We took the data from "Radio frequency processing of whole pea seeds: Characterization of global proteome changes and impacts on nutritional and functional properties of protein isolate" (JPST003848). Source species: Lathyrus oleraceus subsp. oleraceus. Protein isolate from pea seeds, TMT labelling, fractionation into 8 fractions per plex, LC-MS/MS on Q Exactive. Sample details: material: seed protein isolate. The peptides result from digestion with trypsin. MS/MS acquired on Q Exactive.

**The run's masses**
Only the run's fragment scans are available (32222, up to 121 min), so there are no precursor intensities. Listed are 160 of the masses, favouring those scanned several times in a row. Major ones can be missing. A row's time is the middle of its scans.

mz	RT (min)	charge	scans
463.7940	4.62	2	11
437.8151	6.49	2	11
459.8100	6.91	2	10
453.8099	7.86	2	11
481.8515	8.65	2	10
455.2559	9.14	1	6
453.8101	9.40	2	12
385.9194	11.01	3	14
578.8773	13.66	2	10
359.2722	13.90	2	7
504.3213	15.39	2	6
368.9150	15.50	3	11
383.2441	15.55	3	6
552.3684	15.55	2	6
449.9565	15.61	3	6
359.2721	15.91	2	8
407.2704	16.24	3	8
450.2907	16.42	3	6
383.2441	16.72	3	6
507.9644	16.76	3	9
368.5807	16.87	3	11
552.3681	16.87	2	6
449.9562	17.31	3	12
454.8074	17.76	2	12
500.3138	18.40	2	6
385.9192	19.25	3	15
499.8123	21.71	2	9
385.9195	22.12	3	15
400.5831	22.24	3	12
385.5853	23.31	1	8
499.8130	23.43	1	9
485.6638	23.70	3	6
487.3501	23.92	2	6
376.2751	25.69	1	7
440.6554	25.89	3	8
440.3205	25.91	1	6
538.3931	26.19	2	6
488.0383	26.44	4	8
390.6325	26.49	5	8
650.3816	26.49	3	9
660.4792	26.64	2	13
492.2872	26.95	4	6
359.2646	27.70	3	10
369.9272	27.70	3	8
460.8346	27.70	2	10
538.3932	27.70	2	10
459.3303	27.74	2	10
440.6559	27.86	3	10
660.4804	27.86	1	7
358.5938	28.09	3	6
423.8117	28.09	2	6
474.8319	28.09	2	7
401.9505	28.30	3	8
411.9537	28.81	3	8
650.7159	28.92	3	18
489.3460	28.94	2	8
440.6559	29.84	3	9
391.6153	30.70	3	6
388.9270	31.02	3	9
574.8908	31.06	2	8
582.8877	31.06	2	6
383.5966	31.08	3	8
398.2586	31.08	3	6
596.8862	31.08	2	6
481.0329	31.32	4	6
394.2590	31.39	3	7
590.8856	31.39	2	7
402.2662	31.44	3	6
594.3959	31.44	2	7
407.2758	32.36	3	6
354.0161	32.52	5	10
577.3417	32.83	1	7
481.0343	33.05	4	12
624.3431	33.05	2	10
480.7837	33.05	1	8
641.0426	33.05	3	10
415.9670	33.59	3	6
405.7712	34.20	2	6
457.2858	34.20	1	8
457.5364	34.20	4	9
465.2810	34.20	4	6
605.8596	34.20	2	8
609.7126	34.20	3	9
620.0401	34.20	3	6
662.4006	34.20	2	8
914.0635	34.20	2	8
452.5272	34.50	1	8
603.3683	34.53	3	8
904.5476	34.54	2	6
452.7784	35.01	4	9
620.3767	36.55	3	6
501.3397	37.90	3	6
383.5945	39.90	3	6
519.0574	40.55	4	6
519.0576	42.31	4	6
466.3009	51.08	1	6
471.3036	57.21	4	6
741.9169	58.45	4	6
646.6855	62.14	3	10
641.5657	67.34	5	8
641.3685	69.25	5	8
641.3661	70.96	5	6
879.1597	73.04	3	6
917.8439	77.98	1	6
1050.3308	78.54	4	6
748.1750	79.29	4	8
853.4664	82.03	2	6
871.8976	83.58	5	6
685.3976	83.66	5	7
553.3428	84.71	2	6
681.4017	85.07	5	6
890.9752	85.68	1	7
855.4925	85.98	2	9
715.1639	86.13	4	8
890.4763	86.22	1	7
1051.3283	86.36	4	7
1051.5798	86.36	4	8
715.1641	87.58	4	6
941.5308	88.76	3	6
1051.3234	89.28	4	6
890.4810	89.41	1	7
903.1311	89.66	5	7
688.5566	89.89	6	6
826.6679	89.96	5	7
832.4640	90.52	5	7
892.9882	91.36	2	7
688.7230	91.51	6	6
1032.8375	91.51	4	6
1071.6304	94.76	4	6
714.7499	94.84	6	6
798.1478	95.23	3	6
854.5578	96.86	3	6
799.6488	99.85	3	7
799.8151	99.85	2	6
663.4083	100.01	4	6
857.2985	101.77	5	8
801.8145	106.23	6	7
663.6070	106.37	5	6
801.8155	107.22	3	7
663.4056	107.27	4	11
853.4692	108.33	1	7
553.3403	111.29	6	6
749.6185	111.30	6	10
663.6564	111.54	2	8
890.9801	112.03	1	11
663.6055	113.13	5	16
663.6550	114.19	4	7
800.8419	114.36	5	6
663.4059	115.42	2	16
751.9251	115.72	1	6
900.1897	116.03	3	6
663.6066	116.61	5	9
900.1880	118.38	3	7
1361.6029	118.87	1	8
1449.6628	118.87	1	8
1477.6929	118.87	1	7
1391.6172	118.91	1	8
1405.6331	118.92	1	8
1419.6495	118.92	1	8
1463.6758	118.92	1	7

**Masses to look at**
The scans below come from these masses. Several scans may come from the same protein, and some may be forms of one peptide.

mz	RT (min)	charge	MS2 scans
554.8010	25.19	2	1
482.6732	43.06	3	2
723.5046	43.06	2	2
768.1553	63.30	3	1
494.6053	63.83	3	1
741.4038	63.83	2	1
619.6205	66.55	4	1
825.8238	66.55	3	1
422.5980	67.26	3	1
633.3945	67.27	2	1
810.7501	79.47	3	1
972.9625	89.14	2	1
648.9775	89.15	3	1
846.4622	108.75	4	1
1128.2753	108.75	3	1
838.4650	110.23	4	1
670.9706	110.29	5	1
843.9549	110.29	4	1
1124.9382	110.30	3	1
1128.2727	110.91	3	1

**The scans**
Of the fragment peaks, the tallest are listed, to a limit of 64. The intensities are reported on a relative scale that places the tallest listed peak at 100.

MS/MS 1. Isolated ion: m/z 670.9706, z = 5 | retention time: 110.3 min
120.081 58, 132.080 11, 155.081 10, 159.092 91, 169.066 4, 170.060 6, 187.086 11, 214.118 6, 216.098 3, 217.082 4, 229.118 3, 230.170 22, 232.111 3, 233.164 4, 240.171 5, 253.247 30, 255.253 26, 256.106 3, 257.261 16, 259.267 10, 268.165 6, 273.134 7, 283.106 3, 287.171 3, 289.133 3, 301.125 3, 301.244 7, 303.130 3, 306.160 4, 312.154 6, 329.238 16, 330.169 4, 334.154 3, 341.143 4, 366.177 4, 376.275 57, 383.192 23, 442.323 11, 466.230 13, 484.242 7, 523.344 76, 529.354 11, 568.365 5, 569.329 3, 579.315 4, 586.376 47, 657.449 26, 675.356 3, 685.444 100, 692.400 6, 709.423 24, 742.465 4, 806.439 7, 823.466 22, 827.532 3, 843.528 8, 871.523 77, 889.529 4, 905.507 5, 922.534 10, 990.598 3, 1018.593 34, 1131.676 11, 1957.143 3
First choice: (+229.16)-VLSGVWFLSTGGVEGNPGIDTIVNWFK(+229.16)
Certainty: very strong, 99%
Identified fragments:
120.081 58 = Imm-F, 132.080 11 = none, 155.081 10 = int(PG), 159.092 91 = Imm-W, 169.066 4 = none, 170.060 6 = none, 187.086 11 = none, 214.118 6 = int(VN), 216.098 3 = int(TGG), 217.082 4 = int(DT), 229.118 3 = int(VE), 230.170 22 = intact tag, 232.111 3 = none, 233.164 4 = none, 240.171 5 = none, 253.247 30 = none, 255.253 26 = none, 256.106 3 = none, 257.261 16 = none, 259.267 10 = none, 268.165 6 = int(PGI), 273.134 7 = none, 283.106 3 = none, 287.171 3 = none, 289.133 3 = none, 301.125 3 = none, 301.244 7 = a1, 303.130 3 = int(STGG), 306.160 4 = int(WF-CO), 312.154 6 = int(IDT-H2O), 329.238 16 = b1, 330.169 4 = int(IDT), 334.154 3 = int(WF), 341.143 4 = none, 366.177 4 = none, 376.275 57 = y1, 383.192 23 = int(PGID), 442.323 11 = b2, 466.230 13 = none, 484.242 7 = int(PGIDT), 523.344 76 = y2, 529.354 11 = b3, 568.365 5 = b4-H2O, 569.329 3 = none, 579.315 4 = none, 586.376 47 = b4, 657.449 26 = a5, 675.356 3 = none, 685.444 100 = b5, 692.400 6 = y3-NH3, 709.423 24 = y3, 742.465 4 = none, 806.439 7 = y4-NH3, 823.466 22 = y4, 827.532 3 = none, 843.528 8 = a6, 871.523 77 = b6, 889.529 4 = none, 905.507 5 = y5-NH3, 922.534 10 = y5, 990.598 3 = a7, 1018.593 34 = b7, 1131.676 11 = b8, 1957.143 3 = none

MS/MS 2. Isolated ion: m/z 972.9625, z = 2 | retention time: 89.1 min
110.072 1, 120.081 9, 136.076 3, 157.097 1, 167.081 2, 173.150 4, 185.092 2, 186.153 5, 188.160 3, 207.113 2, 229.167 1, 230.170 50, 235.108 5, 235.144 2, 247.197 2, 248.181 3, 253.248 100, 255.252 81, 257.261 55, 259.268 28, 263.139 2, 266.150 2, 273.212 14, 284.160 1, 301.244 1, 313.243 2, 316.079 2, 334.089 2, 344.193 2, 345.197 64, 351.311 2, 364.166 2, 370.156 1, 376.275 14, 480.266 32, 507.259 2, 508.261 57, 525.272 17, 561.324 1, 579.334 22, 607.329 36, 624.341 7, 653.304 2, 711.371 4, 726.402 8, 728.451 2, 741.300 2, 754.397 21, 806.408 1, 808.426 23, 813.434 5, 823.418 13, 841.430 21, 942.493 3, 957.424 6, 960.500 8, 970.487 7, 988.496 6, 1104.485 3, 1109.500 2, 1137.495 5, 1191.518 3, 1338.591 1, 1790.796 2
First choice: [+229.1629]-DYVFSFC[+45.9877]PSVC[+45.9877]K[+229.1629]
Certainty: strong, 90%
Identified fragments:
110.072 1 = none, 120.081 9 = Imm-F, 136.076 3 = Imm-Y, 157.097 1 = int(PS-CO), 167.081 2 = int(PS-H2O), 173.150 4 = none, 185.092 2 = int(PS), 186.153 5 = none, 188.160 3 = none, 207.113 2 = int(FS-CO), 229.167 1 = none, 230.170 50 = intact tag, 235.108 5 = int(FS), 235.144 2 = int(YV-CO), 247.197 2 = none, 248.181 3 = none, 253.248 100 = none, 255.252 81 = none, 257.261 55 = none, 259.268 28 = none, 263.139 2 = int(YV), 266.150 2 = int(PSV-H2O), 273.212 14 = none, 284.160 1 = int(PSV), 301.244 1 = none, 313.243 2 = none, 316.079 2 = int(C[+45.9877]PS-H2O), 334.089 2 = int(C[+45.9877]PS), 344.193 2 = none, 345.197 64 = b1, 351.311 2 = none, 364.166 2 = none, 370.156 1 = none, 376.275 14 = y1, 480.266 32 = a2, 507.259 2 = y2-H2O, 508.261 57 = b2, 525.272 17 = y2, 561.324 1 = none, 579.334 22 = a3, 607.329 36 = b3, 624.341 7 = y3, 653.304 2 = none, 711.371 4 = y4, 726.402 8 = a4, 728.451 2 = none, 741.300 2 = none, 754.397 21 = b4, 806.408 1 = none, 808.426 23 = y5, 813.434 5 = a5, 823.418 13 = b5-H2O, 841.430 21 = b5, 942.493 3 = none, 957.424 6 = y6, 960.500 8 = a6, 970.487 7 = b6-H2O, 988.496 6 = b6, 1104.485 3 = y7, 1109.500 2 = a7, 1137.495 5 = b7, 1191.518 3 = y8, 1338.591 1 = y9, 1790.796 2 = none

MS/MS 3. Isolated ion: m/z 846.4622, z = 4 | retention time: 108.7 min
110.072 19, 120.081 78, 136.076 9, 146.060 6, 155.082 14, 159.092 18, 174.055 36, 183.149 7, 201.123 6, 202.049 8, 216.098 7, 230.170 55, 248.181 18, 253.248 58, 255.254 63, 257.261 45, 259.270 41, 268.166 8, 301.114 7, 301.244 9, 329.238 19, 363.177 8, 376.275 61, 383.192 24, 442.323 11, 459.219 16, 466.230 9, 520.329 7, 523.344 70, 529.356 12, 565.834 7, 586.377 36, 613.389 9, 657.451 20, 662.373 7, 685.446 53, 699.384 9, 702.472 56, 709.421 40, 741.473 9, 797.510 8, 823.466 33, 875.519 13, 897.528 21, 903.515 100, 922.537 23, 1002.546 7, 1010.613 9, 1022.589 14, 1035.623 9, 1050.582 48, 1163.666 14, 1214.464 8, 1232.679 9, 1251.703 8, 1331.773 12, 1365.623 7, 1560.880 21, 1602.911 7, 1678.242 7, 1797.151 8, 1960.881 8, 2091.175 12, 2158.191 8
Relative to scan 1, this peptide measures about 32.00 Da heavier. Shared peaks include that scan's b3, b4, b5, y1, y2, y3, y4 and y5. Moved by the same mass: scan 1's b6 to 903.515, b7 to 1050.582, b8 to 1163.666.
First choice: (+229.16)-VLSGVW(+31.99)FLSTGGVEGNPGIDTIVNWFK(+229.16)
Certainty: strong, 90%
Identified fragments:
110.072 19 = none, 120.081 78 = Imm-F, 136.076 9 = none, 146.060 6 = none, 155.082 14 = int(PG), 159.092 18 = Imm-W, 174.055 36 = none, 183.149 7 = none, 201.123 6 = int(LS), 202.049 8 = none, 216.098 7 = int(TGG), 230.170 55 = intact tag, 248.181 18 = none, 253.248 58 = none, 255.254 63 = none, 257.261 45 = none, 259.270 41 = none, 268.166 8 = int(PGI), 301.114 7 = int(EGN), 301.244 9 = a1, 329.238 19 = b1, 363.177 8 = none, 376.275 61 = y1, 383.192 24 = int(PGID), 442.323 11 = b2, 459.219 16 = none, 466.230 9 = none, 520.329 7 = none, 523.344 70 = y2, 529.356 12 = b3, 565.834 7 = none, 586.377 36 = b4, 613.389 9 = none, 657.451 20 = a5, 662.373 7 = none, 685.446 53 = b5, 699.384 9 = none, 702.472 56 = none, 709.421 40 = y3, 741.473 9 = none, 797.510 8 = none, 823.466 33 = y4, 875.519 13 = a6, 897.528 21 = none, 903.515 100 = b6, 922.537 23 = y5, 1002.546 7 = none, 1010.613 9 = none, 1022.589 14 = a7, 1035.623 9 = y6, 1050.582 48 = b7, 1163.666 14 = b8, 1214.464 8 = none, 1232.679 9 = b9-H2O, 1251.703 8 = y8, 1331.773 12 = none, 1365.623 7 = none, 1560.880 21 = none, 1602.911 7 = none, 1678.242 7 = none, 1797.151 8 = none, 1960.881 8 = none, 2091.175 12 = none, 2158.191 8 = none

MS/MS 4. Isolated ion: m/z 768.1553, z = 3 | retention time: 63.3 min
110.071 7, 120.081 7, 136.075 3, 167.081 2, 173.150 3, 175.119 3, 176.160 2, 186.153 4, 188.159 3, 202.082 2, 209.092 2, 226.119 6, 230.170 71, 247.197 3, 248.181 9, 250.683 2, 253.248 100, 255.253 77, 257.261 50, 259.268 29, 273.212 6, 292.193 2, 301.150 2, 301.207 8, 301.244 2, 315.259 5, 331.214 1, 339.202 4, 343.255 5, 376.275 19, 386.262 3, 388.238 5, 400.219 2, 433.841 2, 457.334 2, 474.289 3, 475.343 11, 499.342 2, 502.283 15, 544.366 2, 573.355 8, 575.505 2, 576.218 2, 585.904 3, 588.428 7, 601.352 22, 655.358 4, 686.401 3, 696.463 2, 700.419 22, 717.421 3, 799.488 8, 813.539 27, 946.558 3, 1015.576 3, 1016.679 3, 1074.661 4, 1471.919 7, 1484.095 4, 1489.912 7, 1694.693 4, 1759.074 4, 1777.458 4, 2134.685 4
First choice: (+229.16)-ASNVVVFSVK(+229.16)PQLVK(+229.16)
Certainty: very strong, 99%
Identified fragments:
110.071 7 = none, 120.081 7 = Imm-F, 136.075 3 = none, 167.081 2 = none, 173.150 3 = none, 175.119 3 = none, 176.160 2 = none, 186.153 4 = none, 188.159 3 = none, 202.082 2 = none, 209.092 2 = none, 226.119 6 = none, 230.170 71 = intact tag, 247.197 3 = none, 248.181 9 = none, 250.683 2 = none, 253.248 100 = none, 255.253 77 = none, 257.261 50 = none, 259.268 29 = none, 273.212 6 = a1, 292.193 2 = none, 301.150 2 = int(SNV), 301.207 8 = b1, 301.244 2 = none, 315.259 5 = none, 331.214 1 = none, 339.202 4 = int(PQL), 343.255 5 = none, 376.275 19 = y1, 386.262 3 = none, 388.238 5 = b2, 400.219 2 = int(SNVV), 433.841 2 = none, 457.334 2 = y2-H2O, 474.289 3 = a3, 475.343 11 = y2, 499.342 2 = none, 502.283 15 = b3, 544.366 2 = int(SVK(+229.16)), 573.355 8 = a4, 575.505 2 = none, 576.218 2 = none, 585.904 3 = y6++, 588.428 7 = y3, 601.352 22 = b4, 655.358 4 = none, 686.401 3 = none, 696.463 2 = int(K(+229.16)PQL), 700.419 22 = b5, 717.421 3 = none, 799.488 8 = b6, 813.539 27 = y5, 946.558 3 = b7, 1015.576 3 = b8-H2O, 1016.679 3 = none, 1074.661 4 = none, 1471.919 7 = none, 1484.095 4 = none, 1489.912 7 = b10, 1694.693 4 = none, 1759.074 4 = none, 1777.458 4 = none, 2134.685 4 = none

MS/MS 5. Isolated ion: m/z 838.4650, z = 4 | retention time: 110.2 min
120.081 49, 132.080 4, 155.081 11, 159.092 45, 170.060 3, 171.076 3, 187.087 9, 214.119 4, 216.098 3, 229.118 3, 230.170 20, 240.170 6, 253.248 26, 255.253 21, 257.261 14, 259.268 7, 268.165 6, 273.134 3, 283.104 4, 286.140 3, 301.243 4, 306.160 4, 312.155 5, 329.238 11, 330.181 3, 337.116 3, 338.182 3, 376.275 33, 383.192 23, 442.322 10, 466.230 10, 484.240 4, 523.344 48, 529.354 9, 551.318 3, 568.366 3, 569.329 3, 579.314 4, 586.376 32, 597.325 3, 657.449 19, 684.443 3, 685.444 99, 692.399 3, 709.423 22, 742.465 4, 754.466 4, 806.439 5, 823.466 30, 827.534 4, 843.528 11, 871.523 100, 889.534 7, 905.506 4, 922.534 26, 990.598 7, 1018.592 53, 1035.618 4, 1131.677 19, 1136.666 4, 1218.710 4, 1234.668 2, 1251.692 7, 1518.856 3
Same neutral mass as scan 1, at another charge and at about the same time. Recurring here: scan 1's b6, b7, b8, y1, y2, y3, y4 and y5.
First choice: (+229.16)-VLSGVWFLSTGGVEGNPGIDTIVNWFK(+229.16)
Certainty: very strong, 99%
Identified fragments:
120.081 49 = Imm-F, 132.080 4 = none, 155.081 11 = int(PG), 159.092 45 = Imm-W, 170.060 3 = none, 171.076 3 = none, 187.087 9 = none, 214.119 4 = int(VN), 216.098 3 = int(TGG), 229.118 3 = int(VE), 230.170 20 = intact tag, 240.170 6 = none, 253.248 26 = none, 255.253 21 = none, 257.261 14 = none, 259.268 7 = none, 268.165 6 = int(PGI), 273.134 3 = none, 283.104 4 = none, 286.140 3 = int(GVE), 301.243 4 = a1, 306.160 4 = none, 312.155 5 = none, 329.238 11 = b1, 330.181 3 = none, 337.116 3 = none, 338.182 3 = none, 376.275 33 = y1, 383.192 23 = int(PGID), 442.322 10 = b2, 466.230 10 = none, 484.240 4 = int(PGIDT), 523.344 48 = y2, 529.354 9 = b3, 551.318 3 = none, 568.366 3 = b4-H2O, 569.329 3 = none, 579.314 4 = none, 586.376 32 = b4, 597.325 3 = int(PGIDTI), 657.449 19 = a5, 684.443 3 = none, 685.444 99 = b5, 692.399 3 = y3-NH3, 709.423 22 = y3, 742.465 4 = none, 754.466 4 = none, 806.439 5 = y4-NH3, 823.466 30 = y4, 827.534 4 = none, 843.528 11 = a6, 871.523 100 = b6, 889.534 7 = none, 905.506 4 = y5-NH3, 922.534 26 = y5, 990.598 7 = a7, 1018.592 53 = b7, 1035.618 4 = y6, 1131.677 19 = b8, 1136.666 4 = y7, 1218.710 4 = b9, 1234.668 2 = y8-NH3, 1251.692 7 = y8, 1518.856 3 = y11

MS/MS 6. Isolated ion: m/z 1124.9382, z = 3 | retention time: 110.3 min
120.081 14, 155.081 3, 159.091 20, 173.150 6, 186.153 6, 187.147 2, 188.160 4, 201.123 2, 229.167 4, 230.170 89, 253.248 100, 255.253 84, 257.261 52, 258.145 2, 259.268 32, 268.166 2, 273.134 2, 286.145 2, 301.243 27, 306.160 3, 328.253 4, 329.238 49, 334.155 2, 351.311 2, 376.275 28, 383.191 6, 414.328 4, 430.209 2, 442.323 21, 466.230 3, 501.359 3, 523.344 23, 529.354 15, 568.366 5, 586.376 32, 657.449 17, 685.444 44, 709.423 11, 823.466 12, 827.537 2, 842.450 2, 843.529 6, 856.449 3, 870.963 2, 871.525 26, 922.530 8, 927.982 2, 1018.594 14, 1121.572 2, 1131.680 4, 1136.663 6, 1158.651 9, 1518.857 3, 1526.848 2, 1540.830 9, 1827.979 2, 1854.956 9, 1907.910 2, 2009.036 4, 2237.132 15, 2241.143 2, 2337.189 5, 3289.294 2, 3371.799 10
Against scan 5, the neutral mass is about 21.96 Da heavier. Shared peaks include scan 5's b8, y1, y2, y3, y4, y5, y7 and y11.
First choice: (+229.16)-VLSGVWFLSTGGVEGNPGIDTIVNWFK(+229.16) with a sodium ion in place of a proton (+21.982 Da); the site is not settled
Certainty: strong, 90%
Identified fragments:
120.081 14 = Imm-F, 155.081 3 = int(PG), 159.091 20 = Imm-W, 173.150 6 = none, 186.153 6 = none, 187.147 2 = none, 188.160 4 = none, 201.123 2 = int(LS), 229.167 4 = none, 230.170 89 = intact tag, 253.248 100 = none, 255.253 84 = none, 257.261 52 = none, 258.145 2 = int(LSG), 259.268 32 = none, 268.166 2 = int(PGI), 273.134 2 = none, 286.145 2 = none, 301.243 27 = a1, 306.160 3 = int(WF-CO), 328.253 4 = none, 329.238 49 = b1, 334.155 2 = int(WF), 351.311 2 = none, 376.275 28 = y1, 383.191 6 = int(PGID), 414.328 4 = a2, 430.209 2 = int(SGVW), 442.323 21 = b2, 466.230 3 = none, 501.359 3 = a3, 523.344 23 = y2, 529.354 15 = b3, 568.366 5 = b4-H2O, 586.376 32 = b4, 657.449 17 = a5, 685.444 44 = b5, 709.423 11 = y3, 823.466 12 = y4, 827.537 2 = none, 842.450 2 = none, 843.529 6 = a6, 856.449 3 = none, 870.963 2 = none, 871.525 26 = b6, 922.530 8 = y5, 927.982 2 = none, 1018.594 14 = b7, 1121.572 2 = y19++, 1131.680 4 = b8, 1136.663 6 = y7, 1158.651 9 = none, 1518.857 3 = y11, 1526.848 2 = none, 1540.830 9 = none, 1827.979 2 = none, 1854.956 9 = b16, 1907.910 2 = none, 2009.036 4 = b18, 2237.132 15 = b20, 2241.143 2 = none, 2337.189 5 = y20-H2O, 3289.294 2 = none, 3371.799 10 = none

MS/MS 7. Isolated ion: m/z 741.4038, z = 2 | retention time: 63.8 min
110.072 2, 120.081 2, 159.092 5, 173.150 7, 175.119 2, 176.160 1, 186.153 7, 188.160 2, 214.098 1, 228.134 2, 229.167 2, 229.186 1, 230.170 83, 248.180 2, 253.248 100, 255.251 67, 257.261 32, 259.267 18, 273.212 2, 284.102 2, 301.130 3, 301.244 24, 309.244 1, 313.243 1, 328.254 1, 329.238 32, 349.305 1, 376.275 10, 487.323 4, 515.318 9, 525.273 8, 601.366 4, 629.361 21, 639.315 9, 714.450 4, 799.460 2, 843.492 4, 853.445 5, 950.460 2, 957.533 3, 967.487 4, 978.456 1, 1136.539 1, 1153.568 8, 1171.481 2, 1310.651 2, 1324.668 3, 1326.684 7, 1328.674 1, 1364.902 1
First choice: [+229.1629]-VWNLTNC[+45.9877]K[+229.1629]
Certainty: strong, 90%
Identified fragments:
110.072 2 = none, 120.081 2 = none, 159.092 5 = Imm-W, 173.150 7 = none, 175.119 2 = none, 176.160 1 = none, 186.153 7 = none, 188.160 2 = none, 214.098 1 = none, 228.134 2 = none, 229.167 2 = none, 229.186 1 = none, 230.170 83 = intact tag, 248.180 2 = none, 253.248 100 = none, 255.251 67 = none, 257.261 32 = none, 259.267 18 = none, 273.212 2 = none, 284.102 2 = none, 301.130 3 = none, 301.244 24 = a1, 309.244 1 = none, 313.243 1 = none, 328.254 1 = none, 329.238 32 = b1, 349.305 1 = none, 376.275 10 = y1, 487.323 4 = a2, 515.318 9 = b2, 525.273 8 = y2, 601.366 4 = a3, 629.361 21 = b3, 639.315 9 = y3, 714.450 4 = none, 799.460 2 = none, 843.492 4 = b5, 853.445 5 = y5, 950.460 2 = y6-NH3, 957.533 3 = b6, 967.487 4 = y6, 978.456 1 = none, 1136.539 1 = y7-NH3, 1153.568 8 = y7, 1171.481 2 = none, 1310.651 2 = none, 1324.668 3 = none, 1326.684 7 = none, 1328.674 1 = none, 1364.902 1 = none

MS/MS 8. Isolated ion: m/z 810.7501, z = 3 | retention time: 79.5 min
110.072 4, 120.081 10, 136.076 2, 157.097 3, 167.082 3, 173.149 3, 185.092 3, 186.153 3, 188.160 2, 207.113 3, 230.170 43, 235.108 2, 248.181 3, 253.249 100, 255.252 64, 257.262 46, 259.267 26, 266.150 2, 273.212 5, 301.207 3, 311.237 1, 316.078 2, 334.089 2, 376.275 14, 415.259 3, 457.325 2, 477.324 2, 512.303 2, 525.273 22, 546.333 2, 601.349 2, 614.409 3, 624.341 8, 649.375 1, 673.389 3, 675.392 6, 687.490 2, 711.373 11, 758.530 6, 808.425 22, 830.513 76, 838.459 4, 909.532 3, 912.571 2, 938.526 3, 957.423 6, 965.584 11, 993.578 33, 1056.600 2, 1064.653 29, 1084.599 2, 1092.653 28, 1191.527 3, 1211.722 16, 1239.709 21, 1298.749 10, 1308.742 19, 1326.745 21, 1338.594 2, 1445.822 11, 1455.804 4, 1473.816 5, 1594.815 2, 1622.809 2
Compared with scan 2, this peptide measures about 485.32 Da heavier. Recurring here: scan 2's y1, y2, y3, y4, y5, y6, y8 and y9. Moved by the same mass: that scan's b1 to 830.513 (b4 here), b2 to 993.578 (b5 here), b3 to 1092.653 (b6 here), b4 to 1239.709 (b7 here), b5 to 1326.745 (b8 here).
First choice: [+229.1629]-AGK[+229.1629]DYVFSFC[+45.9877]PSVC[+45.9877]K[+229.1629]
Certainty: strong, 90%
Identified fragments:
110.072 4 = none, 120.081 10 = Imm-F, 136.076 2 = Imm-Y, 157.097 3 = int(PS-CO), 167.082 3 = int(PS-H2O), 173.149 3 = none, 185.092 3 = int(PS), 186.153 3 = none, 188.160 2 = none, 207.113 3 = int(FS-CO), 230.170 43 = intact tag, 235.108 2 = int(FS), 248.181 3 = none, 253.249 100 = none, 255.252 64 = none, 257.262 46 = none, 259.267 26 = none, 266.150 2 = none, 273.212 5 = a1, 301.207 3 = b1, 311.237 1 = none, 316.078 2 = int(C[+45.9877]PS-H2O), 334.089 2 = int(C[+45.9877]PS), 376.275 14 = y1, 415.259 3 = none, 457.325 2 = none, 477.324 2 = none, 512.303 2 = none, 525.273 22 = y2, 546.333 2 = none, 601.349 2 = none, 614.409 3 = none, 624.341 8 = y3, 649.375 1 = none, 673.389 3 = none, 675.392 6 = none, 687.490 2 = a3, 711.373 11 = y4, 758.530 6 = none, 808.425 22 = y5, 830.513 76 = b4, 838.459 4 = none, 909.532 3 = none, 912.571 2 = none, 938.526 3 = none, 957.423 6 = y6, 965.584 11 = a5, 993.578 33 = b5, 1056.600 2 = none, 1064.653 29 = a6, 1084.599 2 = none, 1092.653 28 = b6, 1191.527 3 = y8, 1211.722 16 = a7, 1239.709 21 = b7, 1298.749 10 = a8, 1308.742 19 = b8-H2O, 1326.745 21 = b8, 1338.594 2 = y9, 1445.822 11 = a9, 1455.804 4 = b9-H2O, 1473.816 5 = b9, 1594.815 2 = a10, 1622.809 2 = b10

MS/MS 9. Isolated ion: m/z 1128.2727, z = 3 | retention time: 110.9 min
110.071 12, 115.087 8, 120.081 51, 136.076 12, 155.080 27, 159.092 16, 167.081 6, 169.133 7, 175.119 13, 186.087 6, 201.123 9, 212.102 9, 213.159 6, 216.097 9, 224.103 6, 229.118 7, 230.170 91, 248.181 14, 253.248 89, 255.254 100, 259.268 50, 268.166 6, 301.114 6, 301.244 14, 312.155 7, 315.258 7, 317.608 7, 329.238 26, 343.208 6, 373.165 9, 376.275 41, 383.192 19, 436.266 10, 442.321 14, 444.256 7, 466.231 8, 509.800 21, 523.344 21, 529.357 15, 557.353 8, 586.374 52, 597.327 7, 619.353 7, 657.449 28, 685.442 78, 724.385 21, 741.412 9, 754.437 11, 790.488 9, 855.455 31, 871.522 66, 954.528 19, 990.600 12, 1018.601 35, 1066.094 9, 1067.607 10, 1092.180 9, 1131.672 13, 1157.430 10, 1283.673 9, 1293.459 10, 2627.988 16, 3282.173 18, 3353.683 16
Same neutral mass as scan 3, in a different charge state, but 2 min later. A modification may sit on another residue here, which would move the fragments between the two sites. Shared peaks include that scan's b1, b2, b3, b4, b5, y1 and y2.
First choice: (+229.16)-VLSGVWFLSTGGVEGNPGIDTIVNW(+31.99)FK(+229.16)
Certainty: strong, 90%
Identified fragments:
110.071 12 = none, 115.087 8 = none, 120.081 51 = Imm-F, 136.076 12 = none, 155.080 27 = int(PG), 159.092 16 = Imm-W, 167.081 6 = none, 169.133 7 = none, 175.119 13 = none, 186.087 6 = none, 201.123 9 = int(LS), 212.102 9 = int(NP), 213.159 6 = int(IV), 216.097 9 = int(TGG), 224.103 6 = none, 229.118 7 = int(VE), 230.170 91 = intact tag, 248.181 14 = none, 253.248 89 = none, 255.254 100 = none, 259.268 50 = none, 268.166 6 = int(PGI), 301.114 6 = int(EGN), 301.244 14 = a1, 312.155 7 = none, 315.258 7 = none, 317.608 7 = none, 329.238 26 = b1, 343.208 6 = none, 373.165 9 = none, 376.275 41 = y1, 383.192 19 = int(PGID), 436.266 10 = none, 442.321 14 = b2, 444.256 7 = none, 466.231 8 = none, 509.800 21 = none, 523.344 21 = y2, 529.357 15 = b3, 557.353 8 = none, 586.374 52 = b4, 597.327 7 = int(PGIDTI), 619.353 7 = none, 657.449 28 = a5, 685.442 78 = b5, 724.385 21 = y3-NH3, 741.412 9 = y3, 754.437 11 = none, 790.488 9 = none, 855.455 31 = y4, 871.522 66 = b6, 954.528 19 = y5, 990.600 12 = a7, 1018.601 35 = b7, 1066.094 9 = none, 1067.607 10 = y6, 1092.180 9 = none, 1131.672 13 = b8, 1157.430 10 = none, 1283.673 9 = y8, 1293.459 10 = none, 2627.988 16 = none, 3282.173 18 = none, 3353.683 16 = none

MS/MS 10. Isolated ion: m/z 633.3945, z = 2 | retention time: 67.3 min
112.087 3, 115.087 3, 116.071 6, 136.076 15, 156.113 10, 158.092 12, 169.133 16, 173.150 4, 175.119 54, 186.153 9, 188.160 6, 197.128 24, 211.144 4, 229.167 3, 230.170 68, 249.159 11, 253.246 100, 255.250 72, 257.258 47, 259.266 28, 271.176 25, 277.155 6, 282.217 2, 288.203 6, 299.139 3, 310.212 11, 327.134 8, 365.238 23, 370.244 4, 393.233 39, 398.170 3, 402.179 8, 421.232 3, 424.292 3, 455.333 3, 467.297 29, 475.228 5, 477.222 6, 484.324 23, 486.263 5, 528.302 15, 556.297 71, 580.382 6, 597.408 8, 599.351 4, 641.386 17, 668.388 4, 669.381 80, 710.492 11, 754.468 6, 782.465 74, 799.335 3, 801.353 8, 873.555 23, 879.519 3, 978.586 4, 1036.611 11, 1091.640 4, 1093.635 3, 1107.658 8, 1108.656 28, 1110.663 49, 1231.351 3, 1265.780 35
First choice: (+229.16)-YYILPVIR
Certainty: very strong, 99%
Identified fragments:
112.087 3 = Imm-R-NH3, 115.087 3 = none, 116.071 6 = none, 136.076 15 = Imm-Y, 156.113 10 = none, 158.092 12 = y1-NH3, 169.133 16 = int(PV-CO), 173.150 4 = none, 175.119 54 = y1, 186.153 9 = none, 188.160 6 = none, 197.128 24 = int(PV), 211.144 4 = int(LP), 229.167 3 = none, 230.170 68 = intact tag, 249.159 11 = int(YI-CO), 253.246 100 = none, 255.250 72 = none, 257.258 47 = none, 259.266 28 = none, 271.176 25 = y2-NH3, 277.155 6 = int(YI), 282.217 2 = none, 288.203 6 = y2, 299.139 3 = none, 310.212 11 = int(LPV), 327.134 8 = none, 365.238 23 = a1, 370.244 4 = y3-NH3, 393.233 39 = b1, 398.170 3 = none, 402.179 8 = none, 421.232 3 = none, 424.292 3 = none, 455.333 3 = none, 467.297 29 = y4-NH3, 475.228 5 = none, 477.222 6 = none, 484.324 23 = y4, 486.263 5 = none, 528.302 15 = a2, 556.297 71 = b2, 580.382 6 = y5-NH3, 597.408 8 = y5, 599.351 4 = none, 641.386 17 = a3, 668.388 4 = none, 669.381 80 = b3, 710.492 11 = y6, 754.468 6 = a4, 782.465 74 = b4, 799.335 3 = none, 801.353 8 = none, 873.555 23 = y7, 879.519 3 = b5, 978.586 4 = b6, 1036.611 11 = none, 1091.640 4 = none, 1093.635 3 = none, 1107.658 8 = none, 1108.656 28 = none, 1110.663 49 = none, 1231.351 3 = none, 1265.780 35 = parent

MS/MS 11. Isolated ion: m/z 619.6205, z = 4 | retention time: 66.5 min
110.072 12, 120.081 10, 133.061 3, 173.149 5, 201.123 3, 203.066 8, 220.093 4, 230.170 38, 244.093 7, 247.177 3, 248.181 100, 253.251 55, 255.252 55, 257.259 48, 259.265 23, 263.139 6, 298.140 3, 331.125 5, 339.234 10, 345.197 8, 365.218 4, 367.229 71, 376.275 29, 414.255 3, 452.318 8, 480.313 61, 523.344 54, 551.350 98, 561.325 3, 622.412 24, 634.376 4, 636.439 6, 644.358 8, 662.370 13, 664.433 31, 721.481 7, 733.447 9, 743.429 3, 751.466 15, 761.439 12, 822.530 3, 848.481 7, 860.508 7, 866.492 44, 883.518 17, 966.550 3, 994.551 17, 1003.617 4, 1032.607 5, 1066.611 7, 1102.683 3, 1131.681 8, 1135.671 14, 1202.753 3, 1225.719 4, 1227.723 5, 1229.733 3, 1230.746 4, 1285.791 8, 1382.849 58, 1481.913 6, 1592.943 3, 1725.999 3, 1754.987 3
First choice: (+229.16)-HLALSDQVPSFTVVFK(+229.16)RA via the M+2 peak
Certainty: moderate, 80%
Identified fragments:
110.072 12 = Imm-H, 120.081 10 = Imm-F, 133.061 3 = none, 173.149 5 = none, 201.123 3 = none, 203.066 8 = none, 220.093 4 = none, 230.170 38 = intact tag, 244.093 7 = none, 247.177 3 = none, 248.181 100 = none, 253.251 55 = none, 255.252 55 = none, 257.259 48 = none, 259.265 23 = none, 263.139 6 = none, 298.140 3 = none, 331.125 5 = int(SDQ), 339.234 10 = a1, 345.197 8 = none, 365.218 4 = none, 367.229 71 = b1, 376.275 29 = none, 414.255 3 = none, 452.318 8 = a2, 480.313 61 = b2, 523.344 54 = none, 551.350 98 = b3, 561.325 3 = none, 622.412 24 = none, 634.376 4 = none, 636.439 6 = a4, 644.358 8 = none, 662.370 13 = none, 664.433 31 = b4, 721.481 7 = none, 733.447 9 = none, 743.429 3 = b16+++, 751.466 15 = b5, 761.439 12 = none, 822.530 3 = none, 848.481 7 = b6-H2O, 860.508 7 = none, 866.492 44 = b6, 883.518 17 = none, 966.550 3 = a7, 994.551 17 = b7, 1003.617 4 = none, 1032.607 5 = none, 1066.611 7 = none, 1102.683 3 = none, 1131.681 8 = none, 1135.671 14 = none, 1202.753 3 = none, 1225.719 4 = none, 1227.723 5 = none, 1229.733 3 = none, 1230.746 4 = none, 1285.791 8 = none, 1382.849 58 = none, 1481.913 6 = none, 1592.943 3 = none, 1725.999 3 = none, 1754.987 3 = none

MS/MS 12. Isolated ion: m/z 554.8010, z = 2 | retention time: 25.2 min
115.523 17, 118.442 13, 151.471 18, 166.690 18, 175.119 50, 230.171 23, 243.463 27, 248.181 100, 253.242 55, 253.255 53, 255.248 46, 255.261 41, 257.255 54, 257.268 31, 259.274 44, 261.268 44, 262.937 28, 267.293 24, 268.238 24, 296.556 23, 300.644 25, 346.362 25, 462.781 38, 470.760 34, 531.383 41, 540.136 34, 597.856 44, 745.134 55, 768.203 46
First choice: no reliable match

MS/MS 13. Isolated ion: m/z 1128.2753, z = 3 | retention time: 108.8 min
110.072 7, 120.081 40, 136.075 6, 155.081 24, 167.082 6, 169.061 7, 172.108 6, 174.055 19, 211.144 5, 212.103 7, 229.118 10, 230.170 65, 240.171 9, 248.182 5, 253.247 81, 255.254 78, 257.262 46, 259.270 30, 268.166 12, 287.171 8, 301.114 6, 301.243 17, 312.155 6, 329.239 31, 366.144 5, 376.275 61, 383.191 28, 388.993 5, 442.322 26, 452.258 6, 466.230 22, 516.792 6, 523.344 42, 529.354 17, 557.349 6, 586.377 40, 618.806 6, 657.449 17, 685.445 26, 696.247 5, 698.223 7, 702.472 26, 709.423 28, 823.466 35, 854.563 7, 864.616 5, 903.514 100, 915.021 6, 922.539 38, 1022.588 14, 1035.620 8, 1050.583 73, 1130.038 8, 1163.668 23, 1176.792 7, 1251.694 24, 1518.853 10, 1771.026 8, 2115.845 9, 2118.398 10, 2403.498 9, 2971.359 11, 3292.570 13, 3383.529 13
The same precursor as scan 9, but 2 min earlier. A modification may sit on another residue here, which would move the fragments between the two sites. The peaks in common include scan 9's b1, b2, b3, b4, b5, y1 and y2.
First choice: (+229.16)-VLSGVW(+31.99)FLSTGGVEGNPGIDTIVNWFK(+229.16)
Certainty: strong, 90%
Identified fragments:
110.072 7 = none, 120.081 40 = Imm-F, 136.075 6 = none, 155.081 24 = int(PG), 167.082 6 = none, 169.061 7 = none, 172.108 6 = none, 174.055 19 = none, 211.144 5 = none, 212.103 7 = int(NP), 229.118 10 = int(VE), 230.170 65 = intact tag, 240.171 9 = none, 248.182 5 = none, 253.247 81 = none, 255.254 78 = none, 257.262 46 = none, 259.270 30 = none, 268.166 12 = int(PGI), 287.171 8 = none, 301.114 6 = int(EGN), 301.243 17 = a1, 312.155 6 = none, 329.239 31 = b1, 366.144 5 = int(W(+31.99)F), 376.275 61 = y1, 383.191 28 = int(PGID), 388.993 5 = none, 442.322 26 = b2, 452.258 6 = none, 466.230 22 = none, 516.792 6 = none, 523.344 42 = y2, 529.354 17 = b3, 557.349 6 = none, 586.377 40 = b4, 618.806 6 = none, 657.449 17 = a5, 685.445 26 = b5, 696.247 5 = none, 698.223 7 = none, 702.472 26 = none, 709.423 28 = y3, 823.466 35 = y4, 854.563 7 = none, 864.616 5 = none, 903.514 100 = b6, 915.021 6 = none, 922.539 38 = y5, 1022.588 14 = a7, 1035.620 8 = y6, 1050.583 73 = b7, 1130.038 8 = none, 1163.668 23 = b8, 1176.792 7 = none, 1251.694 24 = y8, 1518.853 10 = y11, 1771.026 8 = none, 2115.845 9 = none, 2118.398 10 = none, 2403.498 9 = none, 2971.359 11 = none, 3292.570 13 = none, 3383.529 13 = none

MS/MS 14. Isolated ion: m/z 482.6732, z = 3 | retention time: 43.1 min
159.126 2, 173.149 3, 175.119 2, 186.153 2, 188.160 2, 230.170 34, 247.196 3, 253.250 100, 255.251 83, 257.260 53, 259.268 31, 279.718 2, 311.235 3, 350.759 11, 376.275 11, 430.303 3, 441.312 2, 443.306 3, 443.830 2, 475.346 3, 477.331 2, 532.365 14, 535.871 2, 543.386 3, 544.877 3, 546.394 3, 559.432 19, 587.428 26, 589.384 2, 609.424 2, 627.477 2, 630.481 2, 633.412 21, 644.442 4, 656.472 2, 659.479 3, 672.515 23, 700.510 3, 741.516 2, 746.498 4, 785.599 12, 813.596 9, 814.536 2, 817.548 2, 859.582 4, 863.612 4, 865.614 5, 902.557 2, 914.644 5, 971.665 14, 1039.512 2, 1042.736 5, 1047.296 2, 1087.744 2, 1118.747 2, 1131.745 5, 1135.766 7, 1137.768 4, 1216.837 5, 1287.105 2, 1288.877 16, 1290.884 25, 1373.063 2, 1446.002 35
First choice: (+229.16)-K(+229.16)LITGVK(+229.16)
Certainty: very strong, 99%
Identified fragments:
159.126 2 = none, 173.149 3 = none, 175.119 2 = none, 186.153 2 = none, 188.160 2 = none, 230.170 34 = intact tag, 247.196 3 = none, 253.250 100 = none, 255.251 83 = none, 257.260 53 = none, 259.268 31 = none, 279.718 2 = none, 311.235 3 = none, 350.759 11 = b2++, 376.275 11 = y1, 430.303 3 = none, 441.312 2 = none, 443.306 3 = none, 443.830 2 = none, 475.346 3 = y2, 477.331 2 = b5-H2O++, 532.365 14 = y3, 535.871 2 = b6++, 543.386 3 = none, 544.877 3 = none, 546.394 3 = none, 559.432 19 = a1, 587.428 26 = b1, 589.384 2 = none, 609.424 2 = none, 627.477 2 = none, 630.481 2 = none, 633.412 21 = y4, 644.442 4 = none, 656.472 2 = none, 659.479 3 = none, 672.515 23 = a2, 700.510 3 = b2, 741.516 2 = none, 746.498 4 = y5, 785.599 12 = a3, 813.596 9 = b3, 814.536 2 = none, 817.548 2 = none, 859.582 4 = y6, 863.612 4 = none, 865.614 5 = none, 902.557 2 = none, 914.644 5 = b4, 971.665 14 = b5, 1039.512 2 = none, 1042.736 5 = none, 1047.296 2 = none, 1087.744 2 = none, 1118.747 2 = none, 1131.745 5 = none, 1135.766 7 = none, 1137.768 4 = none, 1216.837 5 = none, 1287.105 2 = none, 1288.877 16 = none, 1290.884 25 = none, 1373.063 2 = none, 1446.002 35 = parent

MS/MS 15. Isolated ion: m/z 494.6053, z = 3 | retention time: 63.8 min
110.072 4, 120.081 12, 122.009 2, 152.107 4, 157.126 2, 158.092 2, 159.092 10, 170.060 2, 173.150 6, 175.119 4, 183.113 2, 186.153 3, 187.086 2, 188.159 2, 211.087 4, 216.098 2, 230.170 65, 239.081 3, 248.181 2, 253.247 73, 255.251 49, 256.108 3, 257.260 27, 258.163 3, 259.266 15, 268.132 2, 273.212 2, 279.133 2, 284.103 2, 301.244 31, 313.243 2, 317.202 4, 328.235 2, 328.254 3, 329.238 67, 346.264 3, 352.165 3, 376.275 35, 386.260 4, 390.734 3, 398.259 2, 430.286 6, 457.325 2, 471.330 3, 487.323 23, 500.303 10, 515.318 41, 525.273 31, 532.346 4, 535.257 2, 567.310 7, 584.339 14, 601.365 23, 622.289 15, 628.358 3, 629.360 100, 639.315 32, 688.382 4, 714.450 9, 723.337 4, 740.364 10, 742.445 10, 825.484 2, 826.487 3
Same neutral mass as scan 7, at another charge and at about the same time. Recurring here: that scan's b1, b2, b3, y1, y2 and y3.
First choice: [+229.1629]-VWNLTNC[+45.9877]K[+229.1629]
Certainty: strong, 90%
Identified fragments:
110.072 4 = none, 120.081 12 = none, 122.009 2 = none, 152.107 4 = none, 157.126 2 = none, 158.092 2 = none, 159.092 10 = Imm-W, 170.060 2 = none, 173.150 6 = none, 175.119 4 = none, 183.113 2 = none, 186.153 3 = none, 187.086 2 = none, 188.159 2 = none, 211.087 4 = none, 216.098 2 = int(TN), 230.170 65 = intact tag, 239.081 3 = none, 248.181 2 = none, 253.247 73 = none, 255.251 49 = none, 256.108 3 = none, 257.260 27 = none, 258.163 3 = none, 259.266 15 = none, 268.132 2 = none, 273.212 2 = none, 279.133 2 = none, 284.103 2 = none, 301.244 31 = a1, 313.243 2 = none, 317.202 4 = none, 328.235 2 = none, 328.254 3 = none, 329.238 67 = b1, 346.264 3 = none, 352.165 3 = none, 376.275 35 = y1, 386.260 4 = none, 390.734 3 = none, 398.259 2 = none, 430.286 6 = none, 457.325 2 = none, 471.330 3 = none, 487.323 23 = a2, 500.303 10 = none, 515.318 41 = b2, 525.273 31 = y2, 532.346 4 = none, 535.257 2 = none, 567.310 7 = none, 584.339 14 = none, 601.365 23 = a3, 622.289 15 = y3-NH3, 628.358 3 = none, 629.360 100 = b3, 639.315 32 = y3, 688.382 4 = none, 714.450 9 = a4, 723.337 4 = y4-NH3, 740.364 10 = y4, 742.445 10 = b4, 825.484 2 = b5-H2O, 826.487 3 = none

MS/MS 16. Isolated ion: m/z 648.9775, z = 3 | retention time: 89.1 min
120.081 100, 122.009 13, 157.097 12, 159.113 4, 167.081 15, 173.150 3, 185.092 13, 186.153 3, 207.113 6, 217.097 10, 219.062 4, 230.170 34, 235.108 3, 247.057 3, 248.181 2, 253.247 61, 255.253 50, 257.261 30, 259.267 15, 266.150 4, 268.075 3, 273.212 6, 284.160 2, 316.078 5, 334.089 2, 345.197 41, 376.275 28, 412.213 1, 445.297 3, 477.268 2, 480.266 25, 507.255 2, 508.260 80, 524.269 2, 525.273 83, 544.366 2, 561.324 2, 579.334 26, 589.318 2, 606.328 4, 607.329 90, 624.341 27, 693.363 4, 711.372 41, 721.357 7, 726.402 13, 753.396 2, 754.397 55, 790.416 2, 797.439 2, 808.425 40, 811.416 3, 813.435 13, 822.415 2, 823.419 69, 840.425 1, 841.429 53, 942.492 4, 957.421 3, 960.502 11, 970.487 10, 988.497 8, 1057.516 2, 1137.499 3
Same neutral mass as scan 2, in a different charge state and at about the same time. The peaks in common include scan 2's b6, b7, y1, y2, y3, y4, y5 and y6.
First choice: [+229.1629]-DYVFSFC[+45.9877]PSVC[+45.9877]K[+229.1629]
Certainty: strong, 90%
Identified fragments:
120.081 100 = Imm-F, 122.009 13 = none, 157.097 12 = int(PS-CO), 159.113 4 = none, 167.081 15 = int(PS-H2O), 173.150 3 = none, 185.092 13 = int(PS), 186.153 3 = none, 207.113 6 = int(FS-CO), 217.097 10 = int(FS-H2O), 219.062 4 = int(C[+45.9877]P-CO), 230.170 34 = intact tag, 235.108 3 = int(FS), 247.057 3 = int(C[+45.9877]P), 248.181 2 = none, 253.247 61 = none, 255.253 50 = none, 257.261 30 = none, 259.267 15 = none, 266.150 4 = int(PSV-H2O), 268.075 3 = none, 273.212 6 = none, 284.160 2 = int(PSV), 316.078 5 = int(C[+45.9877]PS-H2O), 334.089 2 = int(C[+45.9877]PS), 345.197 41 = b1, 376.275 28 = y1, 412.213 1 = none, 445.297 3 = none, 477.268 2 = none, 480.266 25 = a2, 507.255 2 = none, 508.260 80 = b2, 524.269 2 = none, 525.273 83 = y2, 544.366 2 = none, 561.324 2 = none, 579.334 26 = a3, 589.318 2 = b3-H2O, 606.328 4 = y3-H2O, 607.329 90 = b3, 624.341 27 = y3, 693.363 4 = y4-H2O, 711.372 41 = y4, 721.357 7 = none, 726.402 13 = a4, 753.396 2 = none, 754.397 55 = b4, 790.416 2 = y5-H2O, 797.439 2 = none, 808.425 40 = y5, 811.416 3 = none, 813.435 13 = a5, 822.415 2 = none, 823.419 69 = b5-H2O, 840.425 1 = none, 841.429 53 = b5, 942.492 4 = none, 957.421 3 = y6, 960.502 11 = a6, 970.487 10 = b6-H2O, 988.497 8 = b6, 1057.516 2 = none, 1137.499 3 = b7

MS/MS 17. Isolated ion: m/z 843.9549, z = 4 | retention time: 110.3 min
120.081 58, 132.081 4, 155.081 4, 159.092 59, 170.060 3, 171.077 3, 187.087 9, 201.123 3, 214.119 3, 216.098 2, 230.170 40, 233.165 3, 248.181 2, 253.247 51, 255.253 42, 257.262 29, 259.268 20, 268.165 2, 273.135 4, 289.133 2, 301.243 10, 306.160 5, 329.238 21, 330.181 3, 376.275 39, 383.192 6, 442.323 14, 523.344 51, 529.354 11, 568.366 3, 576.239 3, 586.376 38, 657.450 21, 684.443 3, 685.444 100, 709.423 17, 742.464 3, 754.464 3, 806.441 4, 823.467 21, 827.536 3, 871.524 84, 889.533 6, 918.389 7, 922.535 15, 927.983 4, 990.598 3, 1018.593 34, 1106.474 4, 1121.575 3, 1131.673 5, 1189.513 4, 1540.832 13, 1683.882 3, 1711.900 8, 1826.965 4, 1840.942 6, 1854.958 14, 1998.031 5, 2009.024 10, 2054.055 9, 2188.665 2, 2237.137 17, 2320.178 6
The same neutral mass as scan 6, in a different charge state and at about the same time. Recurring here: that scan's b18, b20, y1, y2, y3, y4, y5 and y19++.
First choice: (+229.16)-VLSGVWFLSTGGVEGNPGIDTIVNWFK(+229.16) and a sodium ion in place of a proton (+21.982 Da), position not fixed by the fragments
Certainty: strong, 90%
Identified fragments:
120.081 58 = Imm-F, 132.081 4 = none, 155.081 4 = int(PG), 159.092 59 = Imm-W, 170.060 3 = none, 171.077 3 = none, 187.087 9 = none, 201.123 3 = int(LS), 214.119 3 = int(VN), 216.098 2 = int(TGG), 230.170 40 = intact tag, 233.165 3 = none, 248.181 2 = none, 253.247 51 = none, 255.253 42 = none, 257.262 29 = none, 259.268 20 = none, 268.165 2 = int(PGI), 273.135 4 = none, 289.133 2 = none, 301.243 10 = a1, 306.160 5 = none, 329.238 21 = b1, 330.181 3 = none, 376.275 39 = y1, 383.192 6 = int(PGID), 442.323 14 = b2, 523.344 51 = y2, 529.354 11 = b3, 568.366 3 = b4-H2O, 576.239 3 = none, 586.376 38 = b4, 657.450 21 = a5, 684.443 3 = none, 685.444 100 = b5, 709.423 17 = y3, 742.464 3 = none, 754.464 3 = none, 806.441 4 = y4-NH3, 823.467 21 = y4, 827.536 3 = none, 871.524 84 = b6, 889.533 6 = none, 918.389 7 = none, 922.535 15 = y5, 927.983 4 = none, 990.598 3 = a7, 1018.593 34 = b7, 1106.474 4 = none, 1121.575 3 = y19++, 1131.673 5 = b8, 1189.513 4 = none, 1540.832 13 = none, 1683.882 3 = b14, 1711.900 8 = none, 1826.965 4 = a16, 1840.942 6 = y14, 1854.958 14 = b16, 1998.031 5 = none, 2009.024 10 = b18, 2054.055 9 = y17, 2188.665 2 = none, 2237.137 17 = b20, 2320.178 6 = b21-H2O

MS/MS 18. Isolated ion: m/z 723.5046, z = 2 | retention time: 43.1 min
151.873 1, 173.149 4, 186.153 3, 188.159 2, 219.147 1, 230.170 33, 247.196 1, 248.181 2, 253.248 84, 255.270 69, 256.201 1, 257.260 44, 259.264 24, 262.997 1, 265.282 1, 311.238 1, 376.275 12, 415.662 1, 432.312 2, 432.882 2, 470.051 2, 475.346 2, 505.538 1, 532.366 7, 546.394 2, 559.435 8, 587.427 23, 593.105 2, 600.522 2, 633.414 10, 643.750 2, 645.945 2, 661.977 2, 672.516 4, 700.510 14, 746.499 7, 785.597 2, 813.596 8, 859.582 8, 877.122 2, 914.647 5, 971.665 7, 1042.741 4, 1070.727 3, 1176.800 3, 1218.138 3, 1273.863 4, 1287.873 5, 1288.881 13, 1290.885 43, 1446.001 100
The same neutral mass as scan 14, in a different charge state and at about the same time. The peaks in common include that scan's b4, b5, y1, y2, y3, y4, y5 and y6.
First choice: (+229.16)-K(+229.16)LITGVK(+229.16)
Certainty: very strong, 99%
Identified fragments:
151.873 1 = none, 173.149 4 = none, 186.153 3 = none, 188.159 2 = none, 219.147 1 = none, 230.170 33 = intact tag, 247.196 1 = none, 248.181 2 = none, 253.248 84 = none, 255.270 69 = none, 256.201 1 = none, 257.260 44 = none, 259.264 24 = none, 262.997 1 = none, 265.282 1 = none, 311.238 1 = none, 376.275 12 = y1, 415.662 1 = none, 432.312 2 = none, 432.882 2 = none, 470.051 2 = none, 475.346 2 = y2, 505.538 1 = none, 532.366 7 = y3, 546.394 2 = none, 559.435 8 = a1, 587.427 23 = b1, 593.105 2 = none, 600.522 2 = none, 633.414 10 = y4, 643.750 2 = none, 645.945 2 = none, 661.977 2 = none, 672.516 4 = a2, 700.510 14 = b2, 746.499 7 = y5, 785.597 2 = a3, 813.596 8 = b3, 859.582 8 = y6, 877.122 2 = none, 914.647 5 = b4, 971.665 7 = b5, 1042.741 4 = a6, 1070.727 3 = b6, 1176.800 3 = none, 1218.138 3 = none, 1273.863 4 = none, 1287.873 5 = none, 1288.881 13 = none, 1290.885 43 = none, 1446.001 100 = parent

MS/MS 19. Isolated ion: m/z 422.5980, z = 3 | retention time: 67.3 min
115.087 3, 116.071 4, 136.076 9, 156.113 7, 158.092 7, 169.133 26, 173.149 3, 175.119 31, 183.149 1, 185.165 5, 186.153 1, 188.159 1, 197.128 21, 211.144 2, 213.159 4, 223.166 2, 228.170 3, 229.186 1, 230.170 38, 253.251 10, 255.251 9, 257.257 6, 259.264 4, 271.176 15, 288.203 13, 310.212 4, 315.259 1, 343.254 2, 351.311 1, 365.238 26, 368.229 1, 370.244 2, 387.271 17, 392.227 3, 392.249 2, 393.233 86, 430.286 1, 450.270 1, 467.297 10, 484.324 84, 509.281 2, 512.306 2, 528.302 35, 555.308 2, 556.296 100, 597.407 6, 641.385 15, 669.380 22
The same neutral mass as scan 10, in a different charge state and at about the same time. Shared peaks include scan 10's b1, b2, b3, y1, y2, y4 and y5.
First choice: (+229.16)-YYILPVIR
Certainty: very strong, 99%
Identified fragments:
115.087 3 = none, 116.071 4 = none, 136.076 9 = Imm-Y, 156.113 7 = none, 158.092 7 = y1-NH3, 169.133 26 = int(PV-CO), 173.149 3 = none, 175.119 31 = y1, 183.149 1 = int(LP-CO), 185.165 5 = int(VI-CO), 186.153 1 = none, 188.159 1 = none, 197.128 21 = int(PV), 211.144 2 = int(LP), 213.159 4 = int(VI), 223.166 2 = none, 228.170 3 = none, 229.186 1 = none, 230.170 38 = intact tag, 253.251 10 = none, 255.251 9 = none, 257.257 6 = none, 259.264 4 = none, 271.176 15 = y2-NH3, 288.203 13 = y2, 310.212 4 = int(LPV), 315.259 1 = none, 343.254 2 = none, 351.311 1 = none, 365.238 26 = a1, 368.229 1 = none, 370.244 2 = y3-NH3, 387.271 17 = y3, 392.227 3 = none, 392.249 2 = none, 393.233 86 = b1, 430.286 1 = none, 450.270 1 = none, 467.297 10 = y4-NH3, 484.324 84 = y4, 509.281 2 = none, 512.306 2 = none, 528.302 35 = a2, 555.308 2 = none, 556.296 100 = b2, 597.407 6 = y5, 641.385 15 = a3, 669.380 22 = b3

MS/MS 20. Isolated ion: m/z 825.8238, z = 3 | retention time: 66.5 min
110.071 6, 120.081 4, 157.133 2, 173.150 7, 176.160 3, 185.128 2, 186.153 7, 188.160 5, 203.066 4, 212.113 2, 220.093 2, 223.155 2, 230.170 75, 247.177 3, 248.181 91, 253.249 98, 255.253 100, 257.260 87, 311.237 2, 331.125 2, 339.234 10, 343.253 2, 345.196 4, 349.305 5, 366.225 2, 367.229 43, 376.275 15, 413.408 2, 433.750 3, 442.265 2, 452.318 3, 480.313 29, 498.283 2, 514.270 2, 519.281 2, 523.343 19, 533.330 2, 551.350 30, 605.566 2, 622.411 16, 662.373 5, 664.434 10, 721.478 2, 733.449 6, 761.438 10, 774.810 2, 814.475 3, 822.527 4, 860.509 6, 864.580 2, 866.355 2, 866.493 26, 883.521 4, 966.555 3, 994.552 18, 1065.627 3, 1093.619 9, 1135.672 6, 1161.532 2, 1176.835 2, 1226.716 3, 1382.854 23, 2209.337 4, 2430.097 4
First choice: (+229.16)-HLALSDQVPSFTVVFK(+229.16)RA via the M+2 peak
Certainty: moderate, 80%
Identified fragments:
110.071 6 = Imm-H, 120.081 4 = Imm-F, 157.133 2 = none, 173.150 7 = none, 176.160 3 = none, 185.128 2 = none, 186.153 7 = none, 188.160 5 = none, 203.066 4 = none, 212.113 2 = none, 220.093 2 = none, 223.155 2 = none, 230.170 75 = intact tag, 247.177 3 = none, 248.181 91 = none, 253.249 98 = none, 255.253 100 = none, 257.260 87 = none, 311.237 2 = none, 331.125 2 = int(SDQ), 339.234 10 = a1, 343.253 2 = none, 345.196 4 = none, 349.305 5 = none, 366.225 2 = none, 367.229 43 = b1, 376.275 15 = none, 413.408 2 = none, 433.750 3 = b6++, 442.265 2 = none, 452.318 3 = a2, 480.313 29 = b2, 498.283 2 = none, 514.270 2 = none, 519.281 2 = none, 523.343 19 = none, 533.330 2 = none, 551.350 30 = b3, 605.566 2 = none, 622.411 16 = none, 662.373 5 = none, 664.434 10 = b4, 721.478 2 = none, 733.449 6 = b5-H2O, 761.438 10 = none, 774.810 2 = none, 814.475 3 = none, 822.527 4 = none, 860.509 6 = none, 864.580 2 = none, 866.355 2 = none, 866.493 26 = b6, 883.521 4 = none, 966.555 3 = a7, 994.552 18 = b7, 1065.627 3 = a8, 1093.619 9 = b8, 1135.672 6 = none, 1161.532 2 = none, 1176.835 2 = none, 1226.716 3 = none, 1382.854 23 = none, 2209.337 4 = none, 2430.097 4 = none

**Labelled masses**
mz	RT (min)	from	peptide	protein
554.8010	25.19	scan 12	unknown	-
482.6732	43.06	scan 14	(+229.16)-K(+229.16)LITGVK(+229.16)	Uncharacterized protein (A0A9D5BK51)
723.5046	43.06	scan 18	(+229.16)-K(+229.16)LITGVK(+229.16)	Uncharacterized protein (A0A9D5BK51)
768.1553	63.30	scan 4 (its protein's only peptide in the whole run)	(+229.16)-ASNVVVFSVK(+229.16)PQLVK(+229.16)	PROC (rests on one peptide)
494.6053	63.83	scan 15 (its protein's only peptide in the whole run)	[+229.1629]-VWNLTNC[+45.9877]K[+229.1629]	Guanine nucleotide-binding protein subunit beta (A0A9D4VEV3) (rests on one peptide)
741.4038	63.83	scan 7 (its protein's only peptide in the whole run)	[+229.1629]-VWNLTNC[+45.9877]K[+229.1629]	Guanine nucleotide-binding protein subunit beta (A0A9D4VEV3) (rests on one peptide)
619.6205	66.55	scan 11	(+229.16)-HLALSDQVPSFTVVFK(+229.16)RA via the M+2 peak (uncertain)	Uncharacterized protein (A0A9D5BK51), if the peptide is right
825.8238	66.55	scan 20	(+229.16)-HLALSDQVPSFTVVFK(+229.16)RA via the M+2 peak (uncertain)	Uncharacterized protein (A0A9D5BK51), if the peptide is right
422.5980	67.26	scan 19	(+229.16)-YYILPVIR	Uncharacterized protein (A0A9D5BK51)
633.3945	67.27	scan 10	(+229.16)-YYILPVIR	Uncharacterized protein (A0A9D5BK51)
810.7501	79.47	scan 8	[+229.1629]-AGK[+229.1629]DYVFSFC[+45.9877]PSVC[+45.9877]K[+229.1629]	Uncharacterized protein (A0A9D5BK51)
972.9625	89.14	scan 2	[+229.1629]-DYVFSFC[+45.9877]PSVC[+45.9877]K[+229.1629]	Uncharacterized protein (A0A9D5BK51)
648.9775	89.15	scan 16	[+229.1629]-DYVFSFC[+45.9877]PSVC[+45.9877]K[+229.1629]	Uncharacterized protein (A0A9D5BK51)
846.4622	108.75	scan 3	(+229.16)-VLSGVW(+31.99)FLSTGGVEGNPGIDTIVNWFK(+229.16)	Uncharacterized protein (A0A9D5BK51)
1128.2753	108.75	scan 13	(+229.16)-VLSGVW(+31.99)FLSTGGVEGNPGIDTIVNWFK(+229.16)	Uncharacterized protein (A0A9D5BK51)
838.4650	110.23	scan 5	(+229.16)-VLSGVWFLSTGGVEGNPGIDTIVNWFK(+229.16)	Uncharacterized protein (A0A9D5BK51)
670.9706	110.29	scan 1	(+229.16)-VLSGVWFLSTGGVEGNPGIDTIVNWFK(+229.16)	Uncharacterized protein (A0A9D5BK51)
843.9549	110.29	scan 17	(+229.16)-VLSGVWFLSTGGVEGNPGIDTIVNWFK(+229.16) + a sodium ion in place of a proton (+21.982 Da) (site open)	Uncharacterized protein (A0A9D5BK51)
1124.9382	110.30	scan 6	(+229.16)-VLSGVWFLSTGGVEGNPGIDTIVNWFK(+229.16) plus a sodium ion in place of a proton (+21.982 Da), site not determined	Uncharacterized protein (A0A9D5BK51)
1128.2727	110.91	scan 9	(+229.16)-VLSGVWFLSTGGVEGNPGIDTIVNW(+31.99)FK(+229.16)	Uncharacterized protein (A0A9D5BK51)

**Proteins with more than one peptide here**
- Scans 1, 2, 3, 5, 6, 8, 9, 10, 13, 14, 16, 17, 18 and 19: 5 peptides of Uncharacterized protein (KIW84_013360, A0A9D5BK51). These scans cover residues 33-47, 125-151 and 155-169 of its 205 residues. Scans 11 and 20 may belong here too.